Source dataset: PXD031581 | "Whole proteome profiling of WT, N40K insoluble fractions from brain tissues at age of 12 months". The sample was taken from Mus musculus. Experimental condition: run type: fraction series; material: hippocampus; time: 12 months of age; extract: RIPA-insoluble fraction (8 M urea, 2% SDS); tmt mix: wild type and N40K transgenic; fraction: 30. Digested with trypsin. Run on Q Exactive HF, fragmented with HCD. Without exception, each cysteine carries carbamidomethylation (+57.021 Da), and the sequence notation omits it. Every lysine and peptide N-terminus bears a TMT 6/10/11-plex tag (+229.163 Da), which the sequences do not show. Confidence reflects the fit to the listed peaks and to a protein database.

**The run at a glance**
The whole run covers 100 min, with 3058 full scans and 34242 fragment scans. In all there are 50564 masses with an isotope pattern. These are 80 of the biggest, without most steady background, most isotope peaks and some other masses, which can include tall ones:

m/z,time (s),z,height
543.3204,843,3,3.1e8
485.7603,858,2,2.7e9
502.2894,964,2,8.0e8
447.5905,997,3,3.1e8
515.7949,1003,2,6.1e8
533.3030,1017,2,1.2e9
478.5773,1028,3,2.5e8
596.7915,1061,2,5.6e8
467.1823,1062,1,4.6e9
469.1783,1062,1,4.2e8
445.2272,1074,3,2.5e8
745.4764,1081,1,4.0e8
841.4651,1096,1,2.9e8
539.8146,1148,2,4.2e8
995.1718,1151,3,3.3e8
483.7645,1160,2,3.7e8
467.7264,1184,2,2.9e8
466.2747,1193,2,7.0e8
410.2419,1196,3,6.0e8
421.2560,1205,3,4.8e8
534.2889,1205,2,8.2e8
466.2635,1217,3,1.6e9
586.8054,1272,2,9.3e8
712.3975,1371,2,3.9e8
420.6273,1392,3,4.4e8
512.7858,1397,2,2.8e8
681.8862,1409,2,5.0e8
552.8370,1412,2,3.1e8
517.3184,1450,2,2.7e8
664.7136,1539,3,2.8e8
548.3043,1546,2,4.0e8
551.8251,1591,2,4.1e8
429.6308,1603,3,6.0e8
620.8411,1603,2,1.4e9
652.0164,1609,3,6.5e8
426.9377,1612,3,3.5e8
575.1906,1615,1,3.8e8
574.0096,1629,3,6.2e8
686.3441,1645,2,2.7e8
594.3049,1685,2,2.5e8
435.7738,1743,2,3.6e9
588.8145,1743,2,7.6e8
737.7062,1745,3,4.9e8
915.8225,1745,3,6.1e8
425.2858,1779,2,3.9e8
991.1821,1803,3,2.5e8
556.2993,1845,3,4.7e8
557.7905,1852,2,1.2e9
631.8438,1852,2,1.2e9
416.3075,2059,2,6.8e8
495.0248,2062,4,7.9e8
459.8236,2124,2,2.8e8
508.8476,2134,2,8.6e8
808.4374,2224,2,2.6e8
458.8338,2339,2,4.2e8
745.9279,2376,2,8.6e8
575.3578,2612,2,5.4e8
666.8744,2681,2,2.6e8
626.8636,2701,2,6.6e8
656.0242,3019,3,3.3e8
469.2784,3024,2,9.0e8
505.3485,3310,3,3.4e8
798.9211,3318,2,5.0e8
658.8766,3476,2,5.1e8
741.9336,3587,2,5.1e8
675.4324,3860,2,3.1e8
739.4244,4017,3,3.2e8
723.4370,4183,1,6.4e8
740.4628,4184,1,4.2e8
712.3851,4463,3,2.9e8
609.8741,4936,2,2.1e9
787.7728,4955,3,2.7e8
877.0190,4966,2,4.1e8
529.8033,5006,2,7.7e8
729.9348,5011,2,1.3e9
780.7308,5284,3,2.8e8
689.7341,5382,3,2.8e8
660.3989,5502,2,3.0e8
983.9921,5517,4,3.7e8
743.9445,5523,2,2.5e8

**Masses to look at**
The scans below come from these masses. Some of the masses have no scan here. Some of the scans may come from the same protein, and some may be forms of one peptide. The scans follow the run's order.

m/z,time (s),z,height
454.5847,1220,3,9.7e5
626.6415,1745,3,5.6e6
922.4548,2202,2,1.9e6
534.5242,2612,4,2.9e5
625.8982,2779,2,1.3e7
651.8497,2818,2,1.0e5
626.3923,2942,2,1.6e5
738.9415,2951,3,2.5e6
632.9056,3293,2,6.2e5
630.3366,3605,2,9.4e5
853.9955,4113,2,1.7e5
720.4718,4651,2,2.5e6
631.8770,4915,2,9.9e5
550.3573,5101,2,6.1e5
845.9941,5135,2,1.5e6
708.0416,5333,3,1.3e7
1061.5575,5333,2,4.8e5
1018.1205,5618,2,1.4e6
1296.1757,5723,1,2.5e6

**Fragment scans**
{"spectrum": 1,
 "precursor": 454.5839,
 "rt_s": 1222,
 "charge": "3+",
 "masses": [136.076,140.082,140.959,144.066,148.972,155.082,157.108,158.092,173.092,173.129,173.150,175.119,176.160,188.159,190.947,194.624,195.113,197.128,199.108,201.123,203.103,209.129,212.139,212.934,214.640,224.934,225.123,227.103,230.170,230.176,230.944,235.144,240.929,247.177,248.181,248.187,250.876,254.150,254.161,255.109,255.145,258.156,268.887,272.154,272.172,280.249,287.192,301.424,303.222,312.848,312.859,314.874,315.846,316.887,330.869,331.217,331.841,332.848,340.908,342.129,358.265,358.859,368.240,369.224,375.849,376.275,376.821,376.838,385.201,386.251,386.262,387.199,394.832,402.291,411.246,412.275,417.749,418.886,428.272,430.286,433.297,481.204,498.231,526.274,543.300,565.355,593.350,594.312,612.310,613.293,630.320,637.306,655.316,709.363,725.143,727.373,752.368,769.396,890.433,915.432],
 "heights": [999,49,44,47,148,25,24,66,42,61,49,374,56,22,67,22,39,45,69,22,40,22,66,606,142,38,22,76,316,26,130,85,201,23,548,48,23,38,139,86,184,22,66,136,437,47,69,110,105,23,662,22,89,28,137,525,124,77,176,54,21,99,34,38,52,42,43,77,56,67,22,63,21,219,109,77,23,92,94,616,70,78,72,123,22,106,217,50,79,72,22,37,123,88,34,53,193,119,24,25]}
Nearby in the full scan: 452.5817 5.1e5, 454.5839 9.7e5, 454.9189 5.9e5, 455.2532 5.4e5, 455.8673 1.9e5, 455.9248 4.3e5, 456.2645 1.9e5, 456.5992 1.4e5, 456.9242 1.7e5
Fragment ions: 175.119 y1 +R, 272.172 y2 +P, 428.272 y3 +R, 214.640 y3(2+), 543.300 y4 +D, 272.154 y4(2+), 769.396 y6 +PE, 385.201 y6(2+), 331.217 b1 +T, 430.286 b2 +V, 593.350 b3 +Y, 594.312 b8(2+), 157.108 y1-H2O, 158.092 y1-NH3, 254.161 y2-H2O, 255.145 y2-NH3, 411.246 y3-NH3, 526.274 y4-NH3, 655.316 y5-NH3, 752.368 y6-NH3, 915.432 y7-NH3, 412.275 b2-H2O, 303.222 a1, 402.291 a2, 565.355 a3, 199.108 internal PE-CO, 227.103 internal PE, 342.129 internal PED, 498.231 internal PEDR, 136.076 imm(Y), 230.170 tag ion
Best candidate: TVYPEDRPR
Posterior probability: 99%
Source protein: Arginine/serine-rich protein 1 (Rsrp1, Q3UC65)

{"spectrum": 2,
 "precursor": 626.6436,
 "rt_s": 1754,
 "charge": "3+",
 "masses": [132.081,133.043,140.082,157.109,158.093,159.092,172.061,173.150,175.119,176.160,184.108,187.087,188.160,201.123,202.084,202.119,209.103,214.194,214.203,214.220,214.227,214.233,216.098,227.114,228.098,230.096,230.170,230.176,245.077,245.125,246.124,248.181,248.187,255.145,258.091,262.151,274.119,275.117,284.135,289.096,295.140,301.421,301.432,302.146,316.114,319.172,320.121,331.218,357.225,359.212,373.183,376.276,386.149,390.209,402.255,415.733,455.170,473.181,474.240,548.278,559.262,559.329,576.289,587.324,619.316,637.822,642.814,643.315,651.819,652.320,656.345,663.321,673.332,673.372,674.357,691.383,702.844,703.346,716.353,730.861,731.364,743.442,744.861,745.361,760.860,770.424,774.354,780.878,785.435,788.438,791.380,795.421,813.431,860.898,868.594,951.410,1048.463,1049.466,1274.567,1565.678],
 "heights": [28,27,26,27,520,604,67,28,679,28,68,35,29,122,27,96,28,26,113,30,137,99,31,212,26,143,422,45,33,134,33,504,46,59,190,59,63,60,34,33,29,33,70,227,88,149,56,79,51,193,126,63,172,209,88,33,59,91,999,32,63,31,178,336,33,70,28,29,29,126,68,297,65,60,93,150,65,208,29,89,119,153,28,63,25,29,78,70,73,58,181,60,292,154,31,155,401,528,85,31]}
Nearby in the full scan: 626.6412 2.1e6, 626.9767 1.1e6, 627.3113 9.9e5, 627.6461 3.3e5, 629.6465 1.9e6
Fragment ions: 175.119 y1 +R, 262.151 y2 +S, 319.172 y3 +G, 390.209 y4 +A, 576.289 y5 +W, 663.321 y6 +S, 791.380 y7 +Q, 951.410 y8 +C, 1048.463 y9 +P, 702.844 y12(2+) +ISR, 359.212 b1 +E, 474.240 b2 +D, 587.324 b3 +I, 674.357 b4 +S, 415.733 b5(2+) +R, 651.819 b9(2+), 744.861 b10(2+) +W, 157.109 y1-H2O, 158.093 y1-NH3, 245.125 y2-NH3, 302.146 y3-NH3, 373.183 y4-NH3, 559.262 y5-NH3, 774.354 y7-NH3, 1274.567 y11-NH3, 656.345 b4-H2O, 813.431 b5-NH3, 642.814 b9-H2O(2+), 331.218 a1, 559.329 a3, 201.123 internal IS, 216.098 internal QS, 230.096 internal PC-CO, 246.124 internal SW-CO, 258.091 internal PC, 274.119 internal SW, 289.096 internal CQ, 357.225 internal ISR, 386.149 internal PCQ, 473.181 internal PCQS, 133.043 imm(C(cam)), 159.092 imm(W), 230.170 tag ion, 643.315 b9-H2O(2+) M+1, 1049.466 y9 M+1
Best candidate: EDISRPCQSWAGSR
Posterior probability: 99%
Source protein: NMDA receptor synaptonuclear signaling and neuronal migration factor (Nsmf, Q99NF2)

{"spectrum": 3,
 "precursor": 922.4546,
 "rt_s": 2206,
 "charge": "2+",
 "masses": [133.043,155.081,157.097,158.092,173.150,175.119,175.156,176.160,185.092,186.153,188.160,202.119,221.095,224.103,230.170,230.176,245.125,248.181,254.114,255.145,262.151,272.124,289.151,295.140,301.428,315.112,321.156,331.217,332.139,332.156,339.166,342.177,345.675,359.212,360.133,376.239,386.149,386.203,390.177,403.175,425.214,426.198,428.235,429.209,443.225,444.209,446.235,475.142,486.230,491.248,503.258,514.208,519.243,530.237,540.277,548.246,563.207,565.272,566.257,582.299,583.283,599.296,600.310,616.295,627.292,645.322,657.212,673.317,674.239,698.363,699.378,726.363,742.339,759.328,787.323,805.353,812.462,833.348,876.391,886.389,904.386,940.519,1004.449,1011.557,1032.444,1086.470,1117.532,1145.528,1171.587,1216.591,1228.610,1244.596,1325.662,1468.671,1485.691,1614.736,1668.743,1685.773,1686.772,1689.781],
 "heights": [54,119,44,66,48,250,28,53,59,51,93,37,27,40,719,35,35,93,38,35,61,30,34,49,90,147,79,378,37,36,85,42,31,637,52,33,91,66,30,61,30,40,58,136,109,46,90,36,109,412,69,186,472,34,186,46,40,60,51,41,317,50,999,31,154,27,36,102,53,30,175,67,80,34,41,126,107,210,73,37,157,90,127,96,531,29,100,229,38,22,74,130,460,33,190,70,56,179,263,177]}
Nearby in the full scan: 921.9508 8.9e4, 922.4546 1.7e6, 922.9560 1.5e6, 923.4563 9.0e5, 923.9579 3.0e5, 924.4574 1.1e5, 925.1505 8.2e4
Fragment ions: 175.119 y1 +R, 262.151 y2 +S, 446.235 y4 +PS, 503.258 y5 +G, 600.310 y6 +P, 699.378 y7 +V, 812.462 y8 +L, 940.519 y9 +Q, 1011.557 y10 +A, 1171.587 y11 +C, 1228.610 y12 +G, 1325.662 y13 +P, 1485.691 y14 +C, 359.212 b1 +E, 519.243 b2 +C, 616.295 b3 +P, 673.317 b4 +G, 833.348 b5 +C, 904.386 b6 +A, 1032.444 b7 +Q, 1145.528 b8 +L, 1244.596 b9 +V, 158.092 y1-NH3, 245.125 y2-NH3, 332.156 y3-NH3, 429.209 y4-NH3, 486.230 y5-NH3, 582.299 y6-H2O, 583.283 y6-NH3, 1468.671 y14-NH3, 331.217 a1, 491.248 a2, 645.322 a4, 805.353 a5, 876.391 a6, 1004.449 a7, 1117.532 a8, 155.081 internal PG, 157.097 internal PS-CO, 185.092 internal PS, 254.114 internal PSS-H2O, 272.124 internal PSS, 315.112 internal CPG, 339.166 internal PGPS, 360.133 internal CAQ, 386.149 internal PGCA, 426.198 internal PGPSS, 475.142 internal CPGC, 514.208 internal PGCAQ, 627.292 internal PGCAQL, 133.043 imm(C(cam)), 230.170 tag ion
Best candidate: ECPGCAQLVPGPSSR
Posterior probability: 99%
Source protein: NMDA receptor synaptonuclear signaling and neuronal migration factor (Nsmf, Q99NF2)

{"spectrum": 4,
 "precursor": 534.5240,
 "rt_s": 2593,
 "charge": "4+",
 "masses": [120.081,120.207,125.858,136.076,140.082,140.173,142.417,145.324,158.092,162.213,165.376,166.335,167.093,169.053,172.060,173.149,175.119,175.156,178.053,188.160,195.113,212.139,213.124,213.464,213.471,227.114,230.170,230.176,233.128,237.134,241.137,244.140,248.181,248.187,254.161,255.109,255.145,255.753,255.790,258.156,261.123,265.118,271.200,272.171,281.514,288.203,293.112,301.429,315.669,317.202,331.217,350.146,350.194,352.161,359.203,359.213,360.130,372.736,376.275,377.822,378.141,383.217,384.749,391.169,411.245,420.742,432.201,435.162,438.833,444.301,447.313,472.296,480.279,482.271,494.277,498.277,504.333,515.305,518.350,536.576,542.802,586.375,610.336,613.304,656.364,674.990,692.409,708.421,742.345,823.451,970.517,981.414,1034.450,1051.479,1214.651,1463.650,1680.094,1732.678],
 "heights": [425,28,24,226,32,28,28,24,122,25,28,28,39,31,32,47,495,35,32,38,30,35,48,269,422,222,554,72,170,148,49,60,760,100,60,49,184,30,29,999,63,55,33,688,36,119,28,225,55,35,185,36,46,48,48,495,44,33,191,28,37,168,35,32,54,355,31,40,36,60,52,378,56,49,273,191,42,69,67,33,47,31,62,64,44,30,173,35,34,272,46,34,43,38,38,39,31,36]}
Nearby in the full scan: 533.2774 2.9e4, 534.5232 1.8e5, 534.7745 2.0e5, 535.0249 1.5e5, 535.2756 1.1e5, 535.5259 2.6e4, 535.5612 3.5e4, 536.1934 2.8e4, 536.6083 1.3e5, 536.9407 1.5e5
Fragment ions: 175.119 y1 +R, 272.171 y2 +P, 515.305 y4 +SR, 258.156 y4(2+), 315.669 y5(2+) +D, 1051.479 y8 +YEE, 359.213 b1 +E, 472.296 b2 +L, 420.742 b5(2+) +PRD, 494.277 b6(2+) +F, 542.802 b7(2+) +P, 158.092 y1-NH3, 254.161 y2-H2O, 255.145 y2-NH3, 411.245 y3-NH3, 498.277 y4-NH3, 613.304 y5-NH3, 742.345 y6-NH3, 1034.450 y8-NH3, 708.421 b4-NH3, 823.451 b5-NH3, 970.517 b6-NH3, 331.217 a1, 444.301 a2, 233.128 internal PY-CO, 244.140 internal SR, 261.123 internal PY, 265.118 internal YE-CO, 293.112 internal YE, 482.271 internal LPRD, 120.081 imm(F), 136.076 imm(Y), 230.170 tag ion
Best candidate: ELPRDFPYEEDSRPR
Posterior probability: 99%
Source protein: Splicing factor 45 (Rbm17, Q8JZX4)

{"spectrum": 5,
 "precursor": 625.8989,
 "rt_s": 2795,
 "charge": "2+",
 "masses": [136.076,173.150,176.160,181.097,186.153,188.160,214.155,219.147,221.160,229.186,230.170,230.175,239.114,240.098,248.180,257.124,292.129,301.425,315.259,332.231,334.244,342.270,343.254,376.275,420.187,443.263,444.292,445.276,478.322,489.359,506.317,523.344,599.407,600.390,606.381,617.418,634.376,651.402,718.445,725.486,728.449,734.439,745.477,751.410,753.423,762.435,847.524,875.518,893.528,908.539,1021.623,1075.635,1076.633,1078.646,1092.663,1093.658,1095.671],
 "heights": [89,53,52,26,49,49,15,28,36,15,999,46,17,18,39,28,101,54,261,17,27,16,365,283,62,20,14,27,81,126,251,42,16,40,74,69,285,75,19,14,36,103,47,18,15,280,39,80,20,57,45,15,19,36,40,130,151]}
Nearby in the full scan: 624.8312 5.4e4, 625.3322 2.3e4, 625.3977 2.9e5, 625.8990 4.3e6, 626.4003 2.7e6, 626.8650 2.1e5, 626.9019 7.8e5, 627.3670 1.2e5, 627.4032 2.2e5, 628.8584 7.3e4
Fragment ions: 376.275 y1 +K, 489.359 y2 +I, 617.418 y3 +Q, 745.477 y5 +GA, 908.539 y6 +Y, 343.254 b1 +L, 506.317 b2 +Y, 634.376 b4 +GA, 762.435 b5 +Q, 875.518 b6 +I, 599.407 y3-H2O, 600.390 y3-NH3, 728.449 y5-NH3, 315.259 a1, 478.322 a2, 606.381 a4, 734.439 a5, 847.524 a6, 257.124 internal GAQ, 292.129 internal YGA, 420.187 internal YGAQ, 136.076 imm(Y), 230.170 tag ion
Best candidate: LYGAQIK
Posterior probability: 99%
Source protein: CBY1-interacting BAR domain-containing protein 2 (Cibar2, Q3V2J0)

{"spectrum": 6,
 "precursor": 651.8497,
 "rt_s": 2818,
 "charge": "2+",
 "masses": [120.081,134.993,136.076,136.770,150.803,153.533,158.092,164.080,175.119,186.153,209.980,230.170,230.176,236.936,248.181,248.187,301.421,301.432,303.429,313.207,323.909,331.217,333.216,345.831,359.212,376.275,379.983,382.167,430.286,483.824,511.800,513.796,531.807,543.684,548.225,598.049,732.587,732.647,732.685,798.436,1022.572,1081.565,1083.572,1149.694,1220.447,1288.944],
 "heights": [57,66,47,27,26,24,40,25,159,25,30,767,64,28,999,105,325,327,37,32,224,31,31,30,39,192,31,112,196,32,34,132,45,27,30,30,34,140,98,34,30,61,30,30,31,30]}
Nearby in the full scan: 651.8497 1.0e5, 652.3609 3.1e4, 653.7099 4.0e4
Fragment ions: no ion series assigned
Best candidate: no peptide assigned

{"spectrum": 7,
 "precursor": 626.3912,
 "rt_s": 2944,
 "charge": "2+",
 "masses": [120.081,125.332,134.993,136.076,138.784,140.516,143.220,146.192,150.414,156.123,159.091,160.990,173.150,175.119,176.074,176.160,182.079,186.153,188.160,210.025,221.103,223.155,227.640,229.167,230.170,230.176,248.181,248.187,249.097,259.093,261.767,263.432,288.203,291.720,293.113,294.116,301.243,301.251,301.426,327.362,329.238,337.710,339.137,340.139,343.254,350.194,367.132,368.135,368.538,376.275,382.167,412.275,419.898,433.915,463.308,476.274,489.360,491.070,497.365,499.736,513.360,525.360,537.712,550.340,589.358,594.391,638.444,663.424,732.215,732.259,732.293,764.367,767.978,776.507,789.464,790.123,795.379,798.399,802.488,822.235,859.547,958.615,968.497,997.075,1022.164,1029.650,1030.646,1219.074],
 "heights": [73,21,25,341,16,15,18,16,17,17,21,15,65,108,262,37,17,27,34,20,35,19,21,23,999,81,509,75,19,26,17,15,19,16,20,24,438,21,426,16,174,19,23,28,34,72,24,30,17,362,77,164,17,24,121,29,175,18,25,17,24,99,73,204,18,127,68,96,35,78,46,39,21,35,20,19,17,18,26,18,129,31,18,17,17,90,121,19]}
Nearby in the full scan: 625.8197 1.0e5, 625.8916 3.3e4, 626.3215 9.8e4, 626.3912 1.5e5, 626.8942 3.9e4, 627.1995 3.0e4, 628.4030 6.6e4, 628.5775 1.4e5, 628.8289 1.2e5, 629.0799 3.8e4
Fragment ions: 376.275 y1 +K, 463.308 y2 +S, 550.340 y3 +S, 663.424 y4 +I, 776.507 y5 +L, 329.238 b1 +V, 476.274 b2 +M[Oxidation], 589.358 b3 +L, 859.547 y6-CH4SO, 412.275 b2-CH4SO, 525.360 b3-CH4SO, 638.444 b4-CH4SO, 301.243 a1, 594.391 precursor-CH4SO(2+), 230.170 tag ion
Best candidate: VM[Oxidation]LISSK
Posterior probability: 99%
Source protein: NMDA receptor synaptonuclear signaling and neuronal migration factor (Nsmf, Q99NF2)

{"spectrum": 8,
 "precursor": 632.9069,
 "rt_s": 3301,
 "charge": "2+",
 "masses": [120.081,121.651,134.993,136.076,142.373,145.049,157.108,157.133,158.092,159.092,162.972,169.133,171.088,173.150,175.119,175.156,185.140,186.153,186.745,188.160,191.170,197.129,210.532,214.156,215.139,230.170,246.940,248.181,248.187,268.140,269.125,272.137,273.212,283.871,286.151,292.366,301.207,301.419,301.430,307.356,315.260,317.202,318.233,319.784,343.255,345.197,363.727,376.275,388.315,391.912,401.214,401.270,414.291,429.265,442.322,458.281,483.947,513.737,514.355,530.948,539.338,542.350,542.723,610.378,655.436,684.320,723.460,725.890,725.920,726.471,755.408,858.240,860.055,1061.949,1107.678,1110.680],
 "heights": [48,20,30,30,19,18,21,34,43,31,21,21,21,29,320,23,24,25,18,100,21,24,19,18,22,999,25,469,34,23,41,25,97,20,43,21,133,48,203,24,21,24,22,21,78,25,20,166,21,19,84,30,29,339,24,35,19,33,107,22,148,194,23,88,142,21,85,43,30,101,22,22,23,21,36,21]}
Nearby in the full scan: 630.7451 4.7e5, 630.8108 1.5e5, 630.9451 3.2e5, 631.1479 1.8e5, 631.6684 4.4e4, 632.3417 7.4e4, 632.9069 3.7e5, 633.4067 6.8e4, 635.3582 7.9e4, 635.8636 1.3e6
Fragment ions: 376.275 y1 +K, 539.338 y2 +Y, 610.378 y3 +A, 723.460 y4 +L, 301.207 b1 +A, 429.265 b2 +Q, 542.350 b3 +I, 655.436 b4 +L, 726.471 b5 +A, 273.212 a1, 401.270 a2, 514.355 a3, 136.076 imm(Y), 230.170 tag ion
Best candidate: AQILAYK
Posterior probability: 99%
Source protein: SWI/SNF-related matrix-associated actin-dependent regulator of chromatin subfamily A member 2 (Smarca2, Q6DIC0)

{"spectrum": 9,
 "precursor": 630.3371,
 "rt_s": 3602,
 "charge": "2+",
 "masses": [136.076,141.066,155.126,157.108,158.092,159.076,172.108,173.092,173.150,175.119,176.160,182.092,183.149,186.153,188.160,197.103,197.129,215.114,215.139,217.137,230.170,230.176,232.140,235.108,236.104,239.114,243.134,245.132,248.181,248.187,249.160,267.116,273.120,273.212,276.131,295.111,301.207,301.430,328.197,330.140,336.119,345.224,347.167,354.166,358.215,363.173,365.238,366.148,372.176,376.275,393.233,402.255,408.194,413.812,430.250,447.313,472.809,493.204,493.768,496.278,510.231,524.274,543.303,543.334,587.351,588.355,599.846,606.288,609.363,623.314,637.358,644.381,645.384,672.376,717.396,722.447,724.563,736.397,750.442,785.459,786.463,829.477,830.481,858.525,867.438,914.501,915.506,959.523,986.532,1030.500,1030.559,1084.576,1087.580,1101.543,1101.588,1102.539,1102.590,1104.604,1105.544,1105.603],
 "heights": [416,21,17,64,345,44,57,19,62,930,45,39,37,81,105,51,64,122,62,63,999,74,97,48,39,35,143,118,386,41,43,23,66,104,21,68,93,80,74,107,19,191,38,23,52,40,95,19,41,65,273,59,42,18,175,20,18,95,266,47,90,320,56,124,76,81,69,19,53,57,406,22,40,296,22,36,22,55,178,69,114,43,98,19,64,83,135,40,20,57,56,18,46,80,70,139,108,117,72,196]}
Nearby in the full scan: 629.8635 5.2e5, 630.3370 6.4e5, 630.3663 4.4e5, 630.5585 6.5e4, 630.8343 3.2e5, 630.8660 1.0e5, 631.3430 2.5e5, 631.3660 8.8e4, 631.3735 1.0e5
Fragment ions: 175.119 y1 +R, 347.167 y3 +GD, 510.231 y4 +Y, 623.314 y5 +L, 736.397 y6 +L, 867.438 y7 +M, 393.233 b1 +Y, 524.274 b2 +M, 637.358 b3 +L, 750.442 b4 +L, 157.108 y1-H2O, 158.092 y1-NH3, 273.120 y2-NH3, 330.140 y3-NH3, 493.204 y4-NH3, 606.288 y5-NH3, 365.238 a1, 496.278 a2, 609.363 a3, 722.447 a4, 336.119 internal YGD, 358.215 internal MLL, 136.076 imm(Y), 230.170 tag ion
Best candidate: YMLLYGDR
Posterior probability: 99%
Source protein: Contactin-associated protein 1 (Cntnap1, O54991)
Looks chimeric with: AELELELGR/2 at m/z 629.86, with 232.140 y2, 345.224 y3, 430.250 b2, 543.334 b3, 587.351 y5, 672.376 b4, 785.459 b5, 829.477 y7, 914.501 b6

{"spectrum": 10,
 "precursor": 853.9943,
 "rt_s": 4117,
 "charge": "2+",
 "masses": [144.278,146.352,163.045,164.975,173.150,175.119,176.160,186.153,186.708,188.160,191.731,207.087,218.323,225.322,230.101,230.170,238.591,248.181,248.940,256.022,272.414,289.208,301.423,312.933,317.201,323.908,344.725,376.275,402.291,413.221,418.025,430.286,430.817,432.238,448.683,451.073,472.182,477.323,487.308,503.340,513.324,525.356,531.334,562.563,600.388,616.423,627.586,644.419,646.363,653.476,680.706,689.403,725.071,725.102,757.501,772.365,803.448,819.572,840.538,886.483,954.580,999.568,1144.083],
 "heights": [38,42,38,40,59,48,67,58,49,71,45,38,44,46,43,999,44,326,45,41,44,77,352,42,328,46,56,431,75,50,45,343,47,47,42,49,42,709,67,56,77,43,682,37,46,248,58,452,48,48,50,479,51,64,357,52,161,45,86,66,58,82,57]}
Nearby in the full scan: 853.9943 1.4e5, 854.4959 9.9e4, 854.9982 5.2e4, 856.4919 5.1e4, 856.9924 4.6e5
Fragment ions: 376.275 y1 +K, 477.323 y2 +T, 689.403 y4 +PD, 803.448 y5 +N, 317.201 b1 +S, 430.286 b2 +L, 531.334 b3 +T, 644.419 b4 +L, 757.501 b5 +L, 886.483 y6-CH4SO, 999.568 y7-CH4SO, 513.324 b3-H2O, 840.538 b6-CH4SO, 954.580 b7-CH4SO, 289.208 a1, 402.291 a2, 503.340 a3, 616.423 a4, 230.170 tag ion
Best candidate: SLTLLM[Oxidation]NPDTK
Posterior probability: 99%
Source protein: Ceruloplasmin (Cp, Q61147)

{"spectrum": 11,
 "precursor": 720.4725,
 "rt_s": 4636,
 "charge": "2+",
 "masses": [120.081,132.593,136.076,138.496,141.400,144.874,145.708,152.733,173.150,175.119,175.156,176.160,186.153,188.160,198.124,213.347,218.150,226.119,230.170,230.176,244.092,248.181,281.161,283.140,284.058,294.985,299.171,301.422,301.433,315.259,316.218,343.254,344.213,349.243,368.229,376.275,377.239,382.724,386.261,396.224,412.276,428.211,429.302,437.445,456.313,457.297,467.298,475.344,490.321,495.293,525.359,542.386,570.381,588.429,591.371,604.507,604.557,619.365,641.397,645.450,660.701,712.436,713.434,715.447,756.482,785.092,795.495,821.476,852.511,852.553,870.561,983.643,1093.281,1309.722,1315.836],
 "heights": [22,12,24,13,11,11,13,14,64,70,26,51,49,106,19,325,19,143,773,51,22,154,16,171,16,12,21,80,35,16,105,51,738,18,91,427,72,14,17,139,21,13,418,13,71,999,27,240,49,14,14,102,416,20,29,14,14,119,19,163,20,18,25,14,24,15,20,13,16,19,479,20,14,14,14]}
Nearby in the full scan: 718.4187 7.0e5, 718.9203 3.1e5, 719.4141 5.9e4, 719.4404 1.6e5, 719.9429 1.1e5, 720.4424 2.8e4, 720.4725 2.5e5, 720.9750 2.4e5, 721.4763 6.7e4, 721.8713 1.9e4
Fragment ions: 376.275 y1 +K, 475.344 y2 +V, 588.429 y3 +I, 645.450 y4 +G, 870.561 y6 +PQ, 983.643 y7 +I, 344.213 b1 +N, 457.297 b2 +L, 570.381 b3 +I, 795.495 b5 +PQ, 852.511 b6 +G, 756.482 y5-NH3, 316.218 a1, 429.302 a2, 542.386 a3, 198.124 internal PQ-CO, 226.119 internal PQ, 283.140 internal PQG, 299.171 internal QGI, 396.224 internal IPQG, 495.293 internal PQGIV, 230.170 tag ion
Best candidate: NLIPQGIVK
Posterior probability: 99%
Source protein: Tumor suppressor candidate 2 (Tusc2, Q9WVF8)

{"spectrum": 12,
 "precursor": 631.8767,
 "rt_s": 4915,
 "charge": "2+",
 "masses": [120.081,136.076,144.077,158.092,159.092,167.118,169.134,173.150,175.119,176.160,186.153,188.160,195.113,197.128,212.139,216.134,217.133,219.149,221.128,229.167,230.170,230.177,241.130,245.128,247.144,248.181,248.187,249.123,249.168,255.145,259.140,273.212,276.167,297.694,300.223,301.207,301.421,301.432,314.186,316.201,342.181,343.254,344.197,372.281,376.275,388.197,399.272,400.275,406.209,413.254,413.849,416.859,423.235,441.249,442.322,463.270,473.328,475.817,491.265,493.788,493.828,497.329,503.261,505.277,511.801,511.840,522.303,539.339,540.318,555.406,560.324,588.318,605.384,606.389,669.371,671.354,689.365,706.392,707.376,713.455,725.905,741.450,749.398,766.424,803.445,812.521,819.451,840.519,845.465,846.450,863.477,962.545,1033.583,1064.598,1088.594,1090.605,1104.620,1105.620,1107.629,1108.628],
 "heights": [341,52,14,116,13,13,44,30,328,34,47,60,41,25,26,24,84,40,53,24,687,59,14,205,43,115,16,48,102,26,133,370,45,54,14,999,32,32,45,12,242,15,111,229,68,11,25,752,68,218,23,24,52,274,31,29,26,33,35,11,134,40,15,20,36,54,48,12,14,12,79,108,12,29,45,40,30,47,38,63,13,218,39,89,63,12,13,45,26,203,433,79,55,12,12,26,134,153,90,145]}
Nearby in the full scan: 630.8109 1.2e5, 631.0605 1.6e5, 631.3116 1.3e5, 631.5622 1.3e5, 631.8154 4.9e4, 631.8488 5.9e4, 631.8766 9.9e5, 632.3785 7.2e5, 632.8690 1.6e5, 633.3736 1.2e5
Fragment ions: 175.119 y1 +R, 276.167 y2 +T, 423.235 y3 +F, 522.303 y4 +V, 669.371 y5 +F, 766.424 y6 +P, 863.477 y7 +P, 962.545 y8 +V, 301.207 b1 +A, 400.275 b2 +V, 497.329 b3 +P, 741.450 b5 +PF, 840.519 b6 +V, 158.092 y1-NH3, 259.140 y2-NH3, 406.209 y3-NH3, 505.277 y4-NH3, 749.398 y6-NH3, 845.465 y7-H2O, 846.450 y7-NH3, 273.212 a1, 372.281 a2, 713.455 a5, 812.521 a6, 167.118 internal PP-CO, 169.134 internal VP-CO, 195.113 internal PP, 197.128 internal VP, 217.133 internal PF-CO, 219.149 internal FV-CO, 221.128 internal FT-CO, 245.128 internal PF, 247.144 internal FV, 249.123 internal FT, 342.181 internal PPF, 344.197 internal PFV, 441.249 internal VPPF, 491.265 internal PFVF, 588.318 internal PPFVF, 689.365 internal PPFVFT, 120.081 imm(F), 230.170 tag ion
Best candidate: AVPPFVFTR
Posterior probability: 99%
Source protein: Tumor suppressor candidate 2 (Tusc2, Q9WVF8)

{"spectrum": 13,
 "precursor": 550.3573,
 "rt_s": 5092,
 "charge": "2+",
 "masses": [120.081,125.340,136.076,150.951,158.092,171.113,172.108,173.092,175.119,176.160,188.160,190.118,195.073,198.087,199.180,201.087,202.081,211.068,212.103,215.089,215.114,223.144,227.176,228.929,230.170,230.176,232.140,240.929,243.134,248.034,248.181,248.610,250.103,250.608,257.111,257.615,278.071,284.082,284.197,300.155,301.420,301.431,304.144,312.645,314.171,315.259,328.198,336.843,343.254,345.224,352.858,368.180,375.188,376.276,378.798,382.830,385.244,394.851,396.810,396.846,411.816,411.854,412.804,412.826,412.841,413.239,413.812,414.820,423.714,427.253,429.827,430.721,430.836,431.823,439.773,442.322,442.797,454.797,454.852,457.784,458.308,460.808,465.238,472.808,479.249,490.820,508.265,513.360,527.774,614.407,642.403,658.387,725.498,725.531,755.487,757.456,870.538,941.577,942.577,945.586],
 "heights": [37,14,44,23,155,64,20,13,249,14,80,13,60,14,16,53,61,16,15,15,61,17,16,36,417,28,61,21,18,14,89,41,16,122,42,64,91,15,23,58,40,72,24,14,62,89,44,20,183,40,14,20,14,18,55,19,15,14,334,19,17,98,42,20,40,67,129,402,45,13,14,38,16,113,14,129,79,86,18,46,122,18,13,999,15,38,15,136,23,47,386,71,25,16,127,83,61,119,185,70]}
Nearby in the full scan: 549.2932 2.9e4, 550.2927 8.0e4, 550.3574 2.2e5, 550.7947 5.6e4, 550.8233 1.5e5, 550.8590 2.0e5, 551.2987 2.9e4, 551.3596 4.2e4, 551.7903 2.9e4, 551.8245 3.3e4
Fragment ions: 175.119 y1 +R, 232.140 y2 +G, 345.224 y3 +L, 458.308 y4 +L, 658.387 y6 +AE, 757.456 y7 +V, 343.254 b1 +L, 442.322 b2 +V, 513.360 b3 +A, 642.403 b4 +E, 755.487 b5 +L, 158.092 y1-NH3, 215.114 y2-NH3, 328.198 y3-NH3, 315.259 a1, 614.407 a4, 284.197 internal LLG, 300.155 internal VAE, 314.171 internal AEL, 413.239 internal VAEL, 427.253 internal AELL, 230.170 tag ion
Best candidate: LVAELLGR
Posterior probability: 99%
Source protein: A-kinase anchoring protein 17A (Akap17a, A0AAA9WW07)

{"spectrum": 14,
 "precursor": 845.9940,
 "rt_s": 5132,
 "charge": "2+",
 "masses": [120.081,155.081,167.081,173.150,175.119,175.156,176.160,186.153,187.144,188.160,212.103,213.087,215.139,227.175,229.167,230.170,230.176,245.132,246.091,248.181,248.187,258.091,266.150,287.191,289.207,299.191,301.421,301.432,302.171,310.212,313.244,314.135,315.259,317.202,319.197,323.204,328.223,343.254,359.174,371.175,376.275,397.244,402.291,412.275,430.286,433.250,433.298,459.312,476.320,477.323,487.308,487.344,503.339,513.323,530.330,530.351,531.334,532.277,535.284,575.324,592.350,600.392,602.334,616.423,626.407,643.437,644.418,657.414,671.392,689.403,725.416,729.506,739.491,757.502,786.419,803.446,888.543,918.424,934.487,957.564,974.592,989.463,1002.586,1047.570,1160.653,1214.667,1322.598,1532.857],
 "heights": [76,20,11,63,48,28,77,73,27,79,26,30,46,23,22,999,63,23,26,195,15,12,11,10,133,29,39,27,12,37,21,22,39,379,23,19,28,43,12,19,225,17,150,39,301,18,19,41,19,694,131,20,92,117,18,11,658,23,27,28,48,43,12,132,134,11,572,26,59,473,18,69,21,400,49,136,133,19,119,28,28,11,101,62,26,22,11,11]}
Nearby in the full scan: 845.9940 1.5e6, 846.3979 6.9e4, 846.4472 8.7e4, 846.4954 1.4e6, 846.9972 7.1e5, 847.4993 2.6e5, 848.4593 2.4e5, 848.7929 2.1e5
Relative to scan 10, this peptide measures about 16.00 Da lighter. Shared peaks include scan 10's b2, b3, b4, b5, y1, y2, y4 and y5.
Fragment ions: 376.275 y1 +K, 477.323 y2 +T, 592.350 y3 +D, 689.403 y4 +P, 803.446 y5 +N, 934.487 y6 +M, 1047.570 y7 +L, 1160.653 y8 +L, 317.202 b1 +S, 430.286 b2 +L, 531.334 b3 +T, 644.418 b4 +L, 757.502 b5 +L, 888.543 b6 +M, 1002.586 b7 +N, 1214.667 b9 +PD, 459.312 y2-H2O, 575.324 y3-NH3, 671.392 y4-H2O, 786.419 y5-NH3, 412.275 b2-H2O, 513.323 b3-H2O, 626.407 b4-H2O, 739.491 b5-H2O, 289.207 a1, 402.291 a2, 503.339 a3, 616.423 a4, 729.506 a5, 974.592 a7, 187.144 internal LT-CO, 212.103 internal NP, 213.087 internal PD, 215.139 internal LT, 227.175 internal LL, 245.132 internal LM, 246.091 internal MN, 310.212 internal LTL-H2O, 314.135 internal PDT, 328.223 internal LTL, 359.174 internal LMN, 230.170 tag ion
Best candidate: SLTLLMNPDTK
Posterior probability: 99%
Source protein: Ceruloplasmin (Cp, Q61147)

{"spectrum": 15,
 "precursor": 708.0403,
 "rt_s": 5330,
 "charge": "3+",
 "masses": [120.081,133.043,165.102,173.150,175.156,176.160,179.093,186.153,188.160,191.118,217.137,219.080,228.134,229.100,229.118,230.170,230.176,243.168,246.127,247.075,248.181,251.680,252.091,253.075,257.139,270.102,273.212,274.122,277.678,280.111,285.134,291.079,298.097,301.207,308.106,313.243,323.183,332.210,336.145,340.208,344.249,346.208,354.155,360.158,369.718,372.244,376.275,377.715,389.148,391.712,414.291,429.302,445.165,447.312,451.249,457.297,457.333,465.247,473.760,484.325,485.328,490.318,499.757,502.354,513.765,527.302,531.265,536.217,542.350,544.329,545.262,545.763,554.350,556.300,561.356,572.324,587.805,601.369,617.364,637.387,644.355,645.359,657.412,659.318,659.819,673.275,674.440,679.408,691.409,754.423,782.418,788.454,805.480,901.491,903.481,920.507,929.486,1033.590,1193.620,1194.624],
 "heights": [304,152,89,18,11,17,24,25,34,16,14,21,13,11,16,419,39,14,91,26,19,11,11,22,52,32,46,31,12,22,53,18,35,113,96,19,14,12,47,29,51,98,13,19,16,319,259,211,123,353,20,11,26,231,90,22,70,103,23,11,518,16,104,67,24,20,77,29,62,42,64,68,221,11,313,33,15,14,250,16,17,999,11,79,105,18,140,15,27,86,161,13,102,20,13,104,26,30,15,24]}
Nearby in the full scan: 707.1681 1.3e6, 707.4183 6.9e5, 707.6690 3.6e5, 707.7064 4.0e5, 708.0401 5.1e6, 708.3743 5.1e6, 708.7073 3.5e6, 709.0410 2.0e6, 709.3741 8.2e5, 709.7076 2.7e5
Fragment ions: 376.275 y1 +K, 447.312 y2 +A, 561.356 y3 +N, 674.440 y4 +L, 805.480 y5 +M, 920.507 y6 +D, 1033.590 y7 +I, 1193.620 y8 +C, 301.207 b1 +A, 372.244 b2 +A, 485.328 b3 +L, 645.359 b4 +C, 782.418 b5 +H, 391.712 b5(2+), 929.486 b6 +F, 465.247 b6(2+), 545.262 b7(2+) +C, 659.318 b9(2+) +ID, 429.302 y2-H2O, 544.329 y3-NH3, 657.412 y4-NH3, 788.454 y5-NH3, 903.481 y6-NH3, 273.212 a1, 344.249 a2, 457.333 a3, 617.364 a4, 754.423 a5, 901.491 a6, 219.080 internal DM-CO, 228.134 internal LN, 229.118 internal ID, 246.127 internal LC-CO, 247.075 internal DM, 257.139 internal HF-CO, 270.102 internal CH-CO, 274.122 internal LC, 280.111 internal FC-CO, 285.134 internal HF, 298.097 internal CH, 308.106 internal FC, 360.158 internal IDM, 389.148 internal CID, 445.165 internal CHF, 536.217 internal FCID, 120.081 imm(F), 133.043 imm(C(cam)), 230.170 tag ion, 545.763 b7(2+) M+1, 659.819 b9(2+) M+1
Best candidate: AALCHFCIDMLNAK
Posterior probability: 99%
Source protein: Alpha-soluble NSF attachment protein (Napa, Q9DB05)

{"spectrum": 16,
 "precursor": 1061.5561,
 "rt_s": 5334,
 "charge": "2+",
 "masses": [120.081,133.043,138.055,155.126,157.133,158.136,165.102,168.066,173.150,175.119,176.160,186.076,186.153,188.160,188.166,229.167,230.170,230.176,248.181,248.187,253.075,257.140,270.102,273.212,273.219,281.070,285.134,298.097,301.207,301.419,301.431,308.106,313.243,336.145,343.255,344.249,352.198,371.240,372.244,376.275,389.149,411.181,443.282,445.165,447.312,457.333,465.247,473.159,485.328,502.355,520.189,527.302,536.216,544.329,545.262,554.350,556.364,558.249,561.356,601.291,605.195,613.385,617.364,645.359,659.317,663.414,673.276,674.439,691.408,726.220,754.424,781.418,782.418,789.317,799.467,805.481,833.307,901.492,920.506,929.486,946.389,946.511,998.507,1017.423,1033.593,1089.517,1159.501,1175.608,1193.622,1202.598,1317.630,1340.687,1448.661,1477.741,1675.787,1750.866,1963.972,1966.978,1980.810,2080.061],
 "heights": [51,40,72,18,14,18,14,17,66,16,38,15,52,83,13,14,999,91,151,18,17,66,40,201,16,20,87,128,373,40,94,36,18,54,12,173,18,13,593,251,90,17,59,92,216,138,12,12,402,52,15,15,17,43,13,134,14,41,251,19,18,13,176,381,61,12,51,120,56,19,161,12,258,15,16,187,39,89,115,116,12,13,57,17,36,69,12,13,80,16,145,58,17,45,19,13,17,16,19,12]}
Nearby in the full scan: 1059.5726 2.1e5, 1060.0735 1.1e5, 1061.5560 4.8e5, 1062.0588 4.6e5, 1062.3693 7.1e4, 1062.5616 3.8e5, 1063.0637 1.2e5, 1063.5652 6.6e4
Same neutral mass as scan 15, at another charge and at about the same time. Recurring here: scan 15's y1, y2, y3, y4, y5, y6, y7 and y8.
Fragment ions: 376.275 y1 +K, 447.312 y2 +A, 561.356 y3 +N, 674.439 y4 +L, 805.481 y5 +M, 920.506 y6 +D, 1033.593 y7 +I, 1193.622 y8 +C, 1340.687 y9 +F, 1477.741 y10 +H, 1750.866 y12 +LC, 301.207 b1 +A, 372.244 b2 +A, 485.328 b3 +L, 645.359 b4 +C, 782.418 b5 +H, 929.486 b6 +F, 1089.517 b7 +C, 545.262 b7(2+), 1202.598 b8 +I, 1317.630 b9 +D, 659.317 b9(2+), 1448.661 b10 +M, 1675.787 b12 +LN, 544.329 y3-NH3, 1175.608 y8-H2O, 273.212 a1, 344.249 a2, 457.333 a3, 617.364 a4, 754.424 a5, 901.492 a6, 257.140 internal HF-CO, 270.102 internal CH-CO, 285.134 internal HF, 298.097 internal CH, 308.106 internal FC, 389.149 internal CID, 411.181 internal LCH, 445.165 internal CHF, 520.189 internal CIDM, 536.216 internal FCID, 558.249 internal LCHF, 605.195 internal CHFC, 120.081 imm(F), 133.043 imm(C(cam)), 230.170 tag ion
Best candidate: AALCHFCIDMLNAK
Posterior probability: 99%
Source protein: Alpha-soluble NSF attachment protein (Napa, Q9DB05)

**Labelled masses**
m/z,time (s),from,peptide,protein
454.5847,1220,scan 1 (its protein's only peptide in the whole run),TVYPEDRPR,Rsrp1 (rests on one peptide)
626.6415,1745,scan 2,EDISRPCQSWAGSR,Nsmf
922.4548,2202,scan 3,ECPGCAQLVPGPSSR,Nsmf
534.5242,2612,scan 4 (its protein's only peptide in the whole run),ELPRDFPYEEDSRPR,Rbm17 (rests on one peptide)
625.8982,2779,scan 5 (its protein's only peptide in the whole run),LYGAQIK,Cibar2 (rests on one peptide)
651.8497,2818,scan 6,unlabelled,-
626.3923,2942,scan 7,VM[Oxidation]LISSK,Nsmf
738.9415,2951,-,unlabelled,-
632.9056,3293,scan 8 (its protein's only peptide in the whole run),AQILAYK,Smarca2 (rests on one peptide)
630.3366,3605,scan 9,YMLLYGDR,Cntnap1
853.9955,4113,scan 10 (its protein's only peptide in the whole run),SLTLLM[Oxidation]NPDTK,Cp (rests on one peptide)
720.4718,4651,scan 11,NLIPQGIVK,Tusc2
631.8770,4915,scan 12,AVPPFVFTR,Tusc2
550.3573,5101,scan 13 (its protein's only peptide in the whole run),LVAELLGR,Akap17a (rests on one peptide)
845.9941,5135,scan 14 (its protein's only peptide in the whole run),SLTLLMNPDTK,Cp (rests on one peptide)
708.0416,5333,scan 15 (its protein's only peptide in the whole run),AALCHFCIDMLNAK,Napa (rests on one peptide)
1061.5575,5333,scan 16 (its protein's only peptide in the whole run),AALCHFCIDMLNAK,Napa (rests on one peptide)
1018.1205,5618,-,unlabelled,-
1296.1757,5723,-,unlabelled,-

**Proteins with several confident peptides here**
- Scans 2, 3 and 7: 3 peptides of NMDA receptor synaptonuclear signaling and neuronal migration factor (Nsmf, Q99NF2). These scans cover residues 150-163, 168-182 and 350-356 of its 532 residues.
- Scans 11 and 12: 2 peptides of Tumor suppressor candidate 2 (Tusc2, Q9WVF8). These scans cover residues 39-47 and 85-93 of its 110 residues.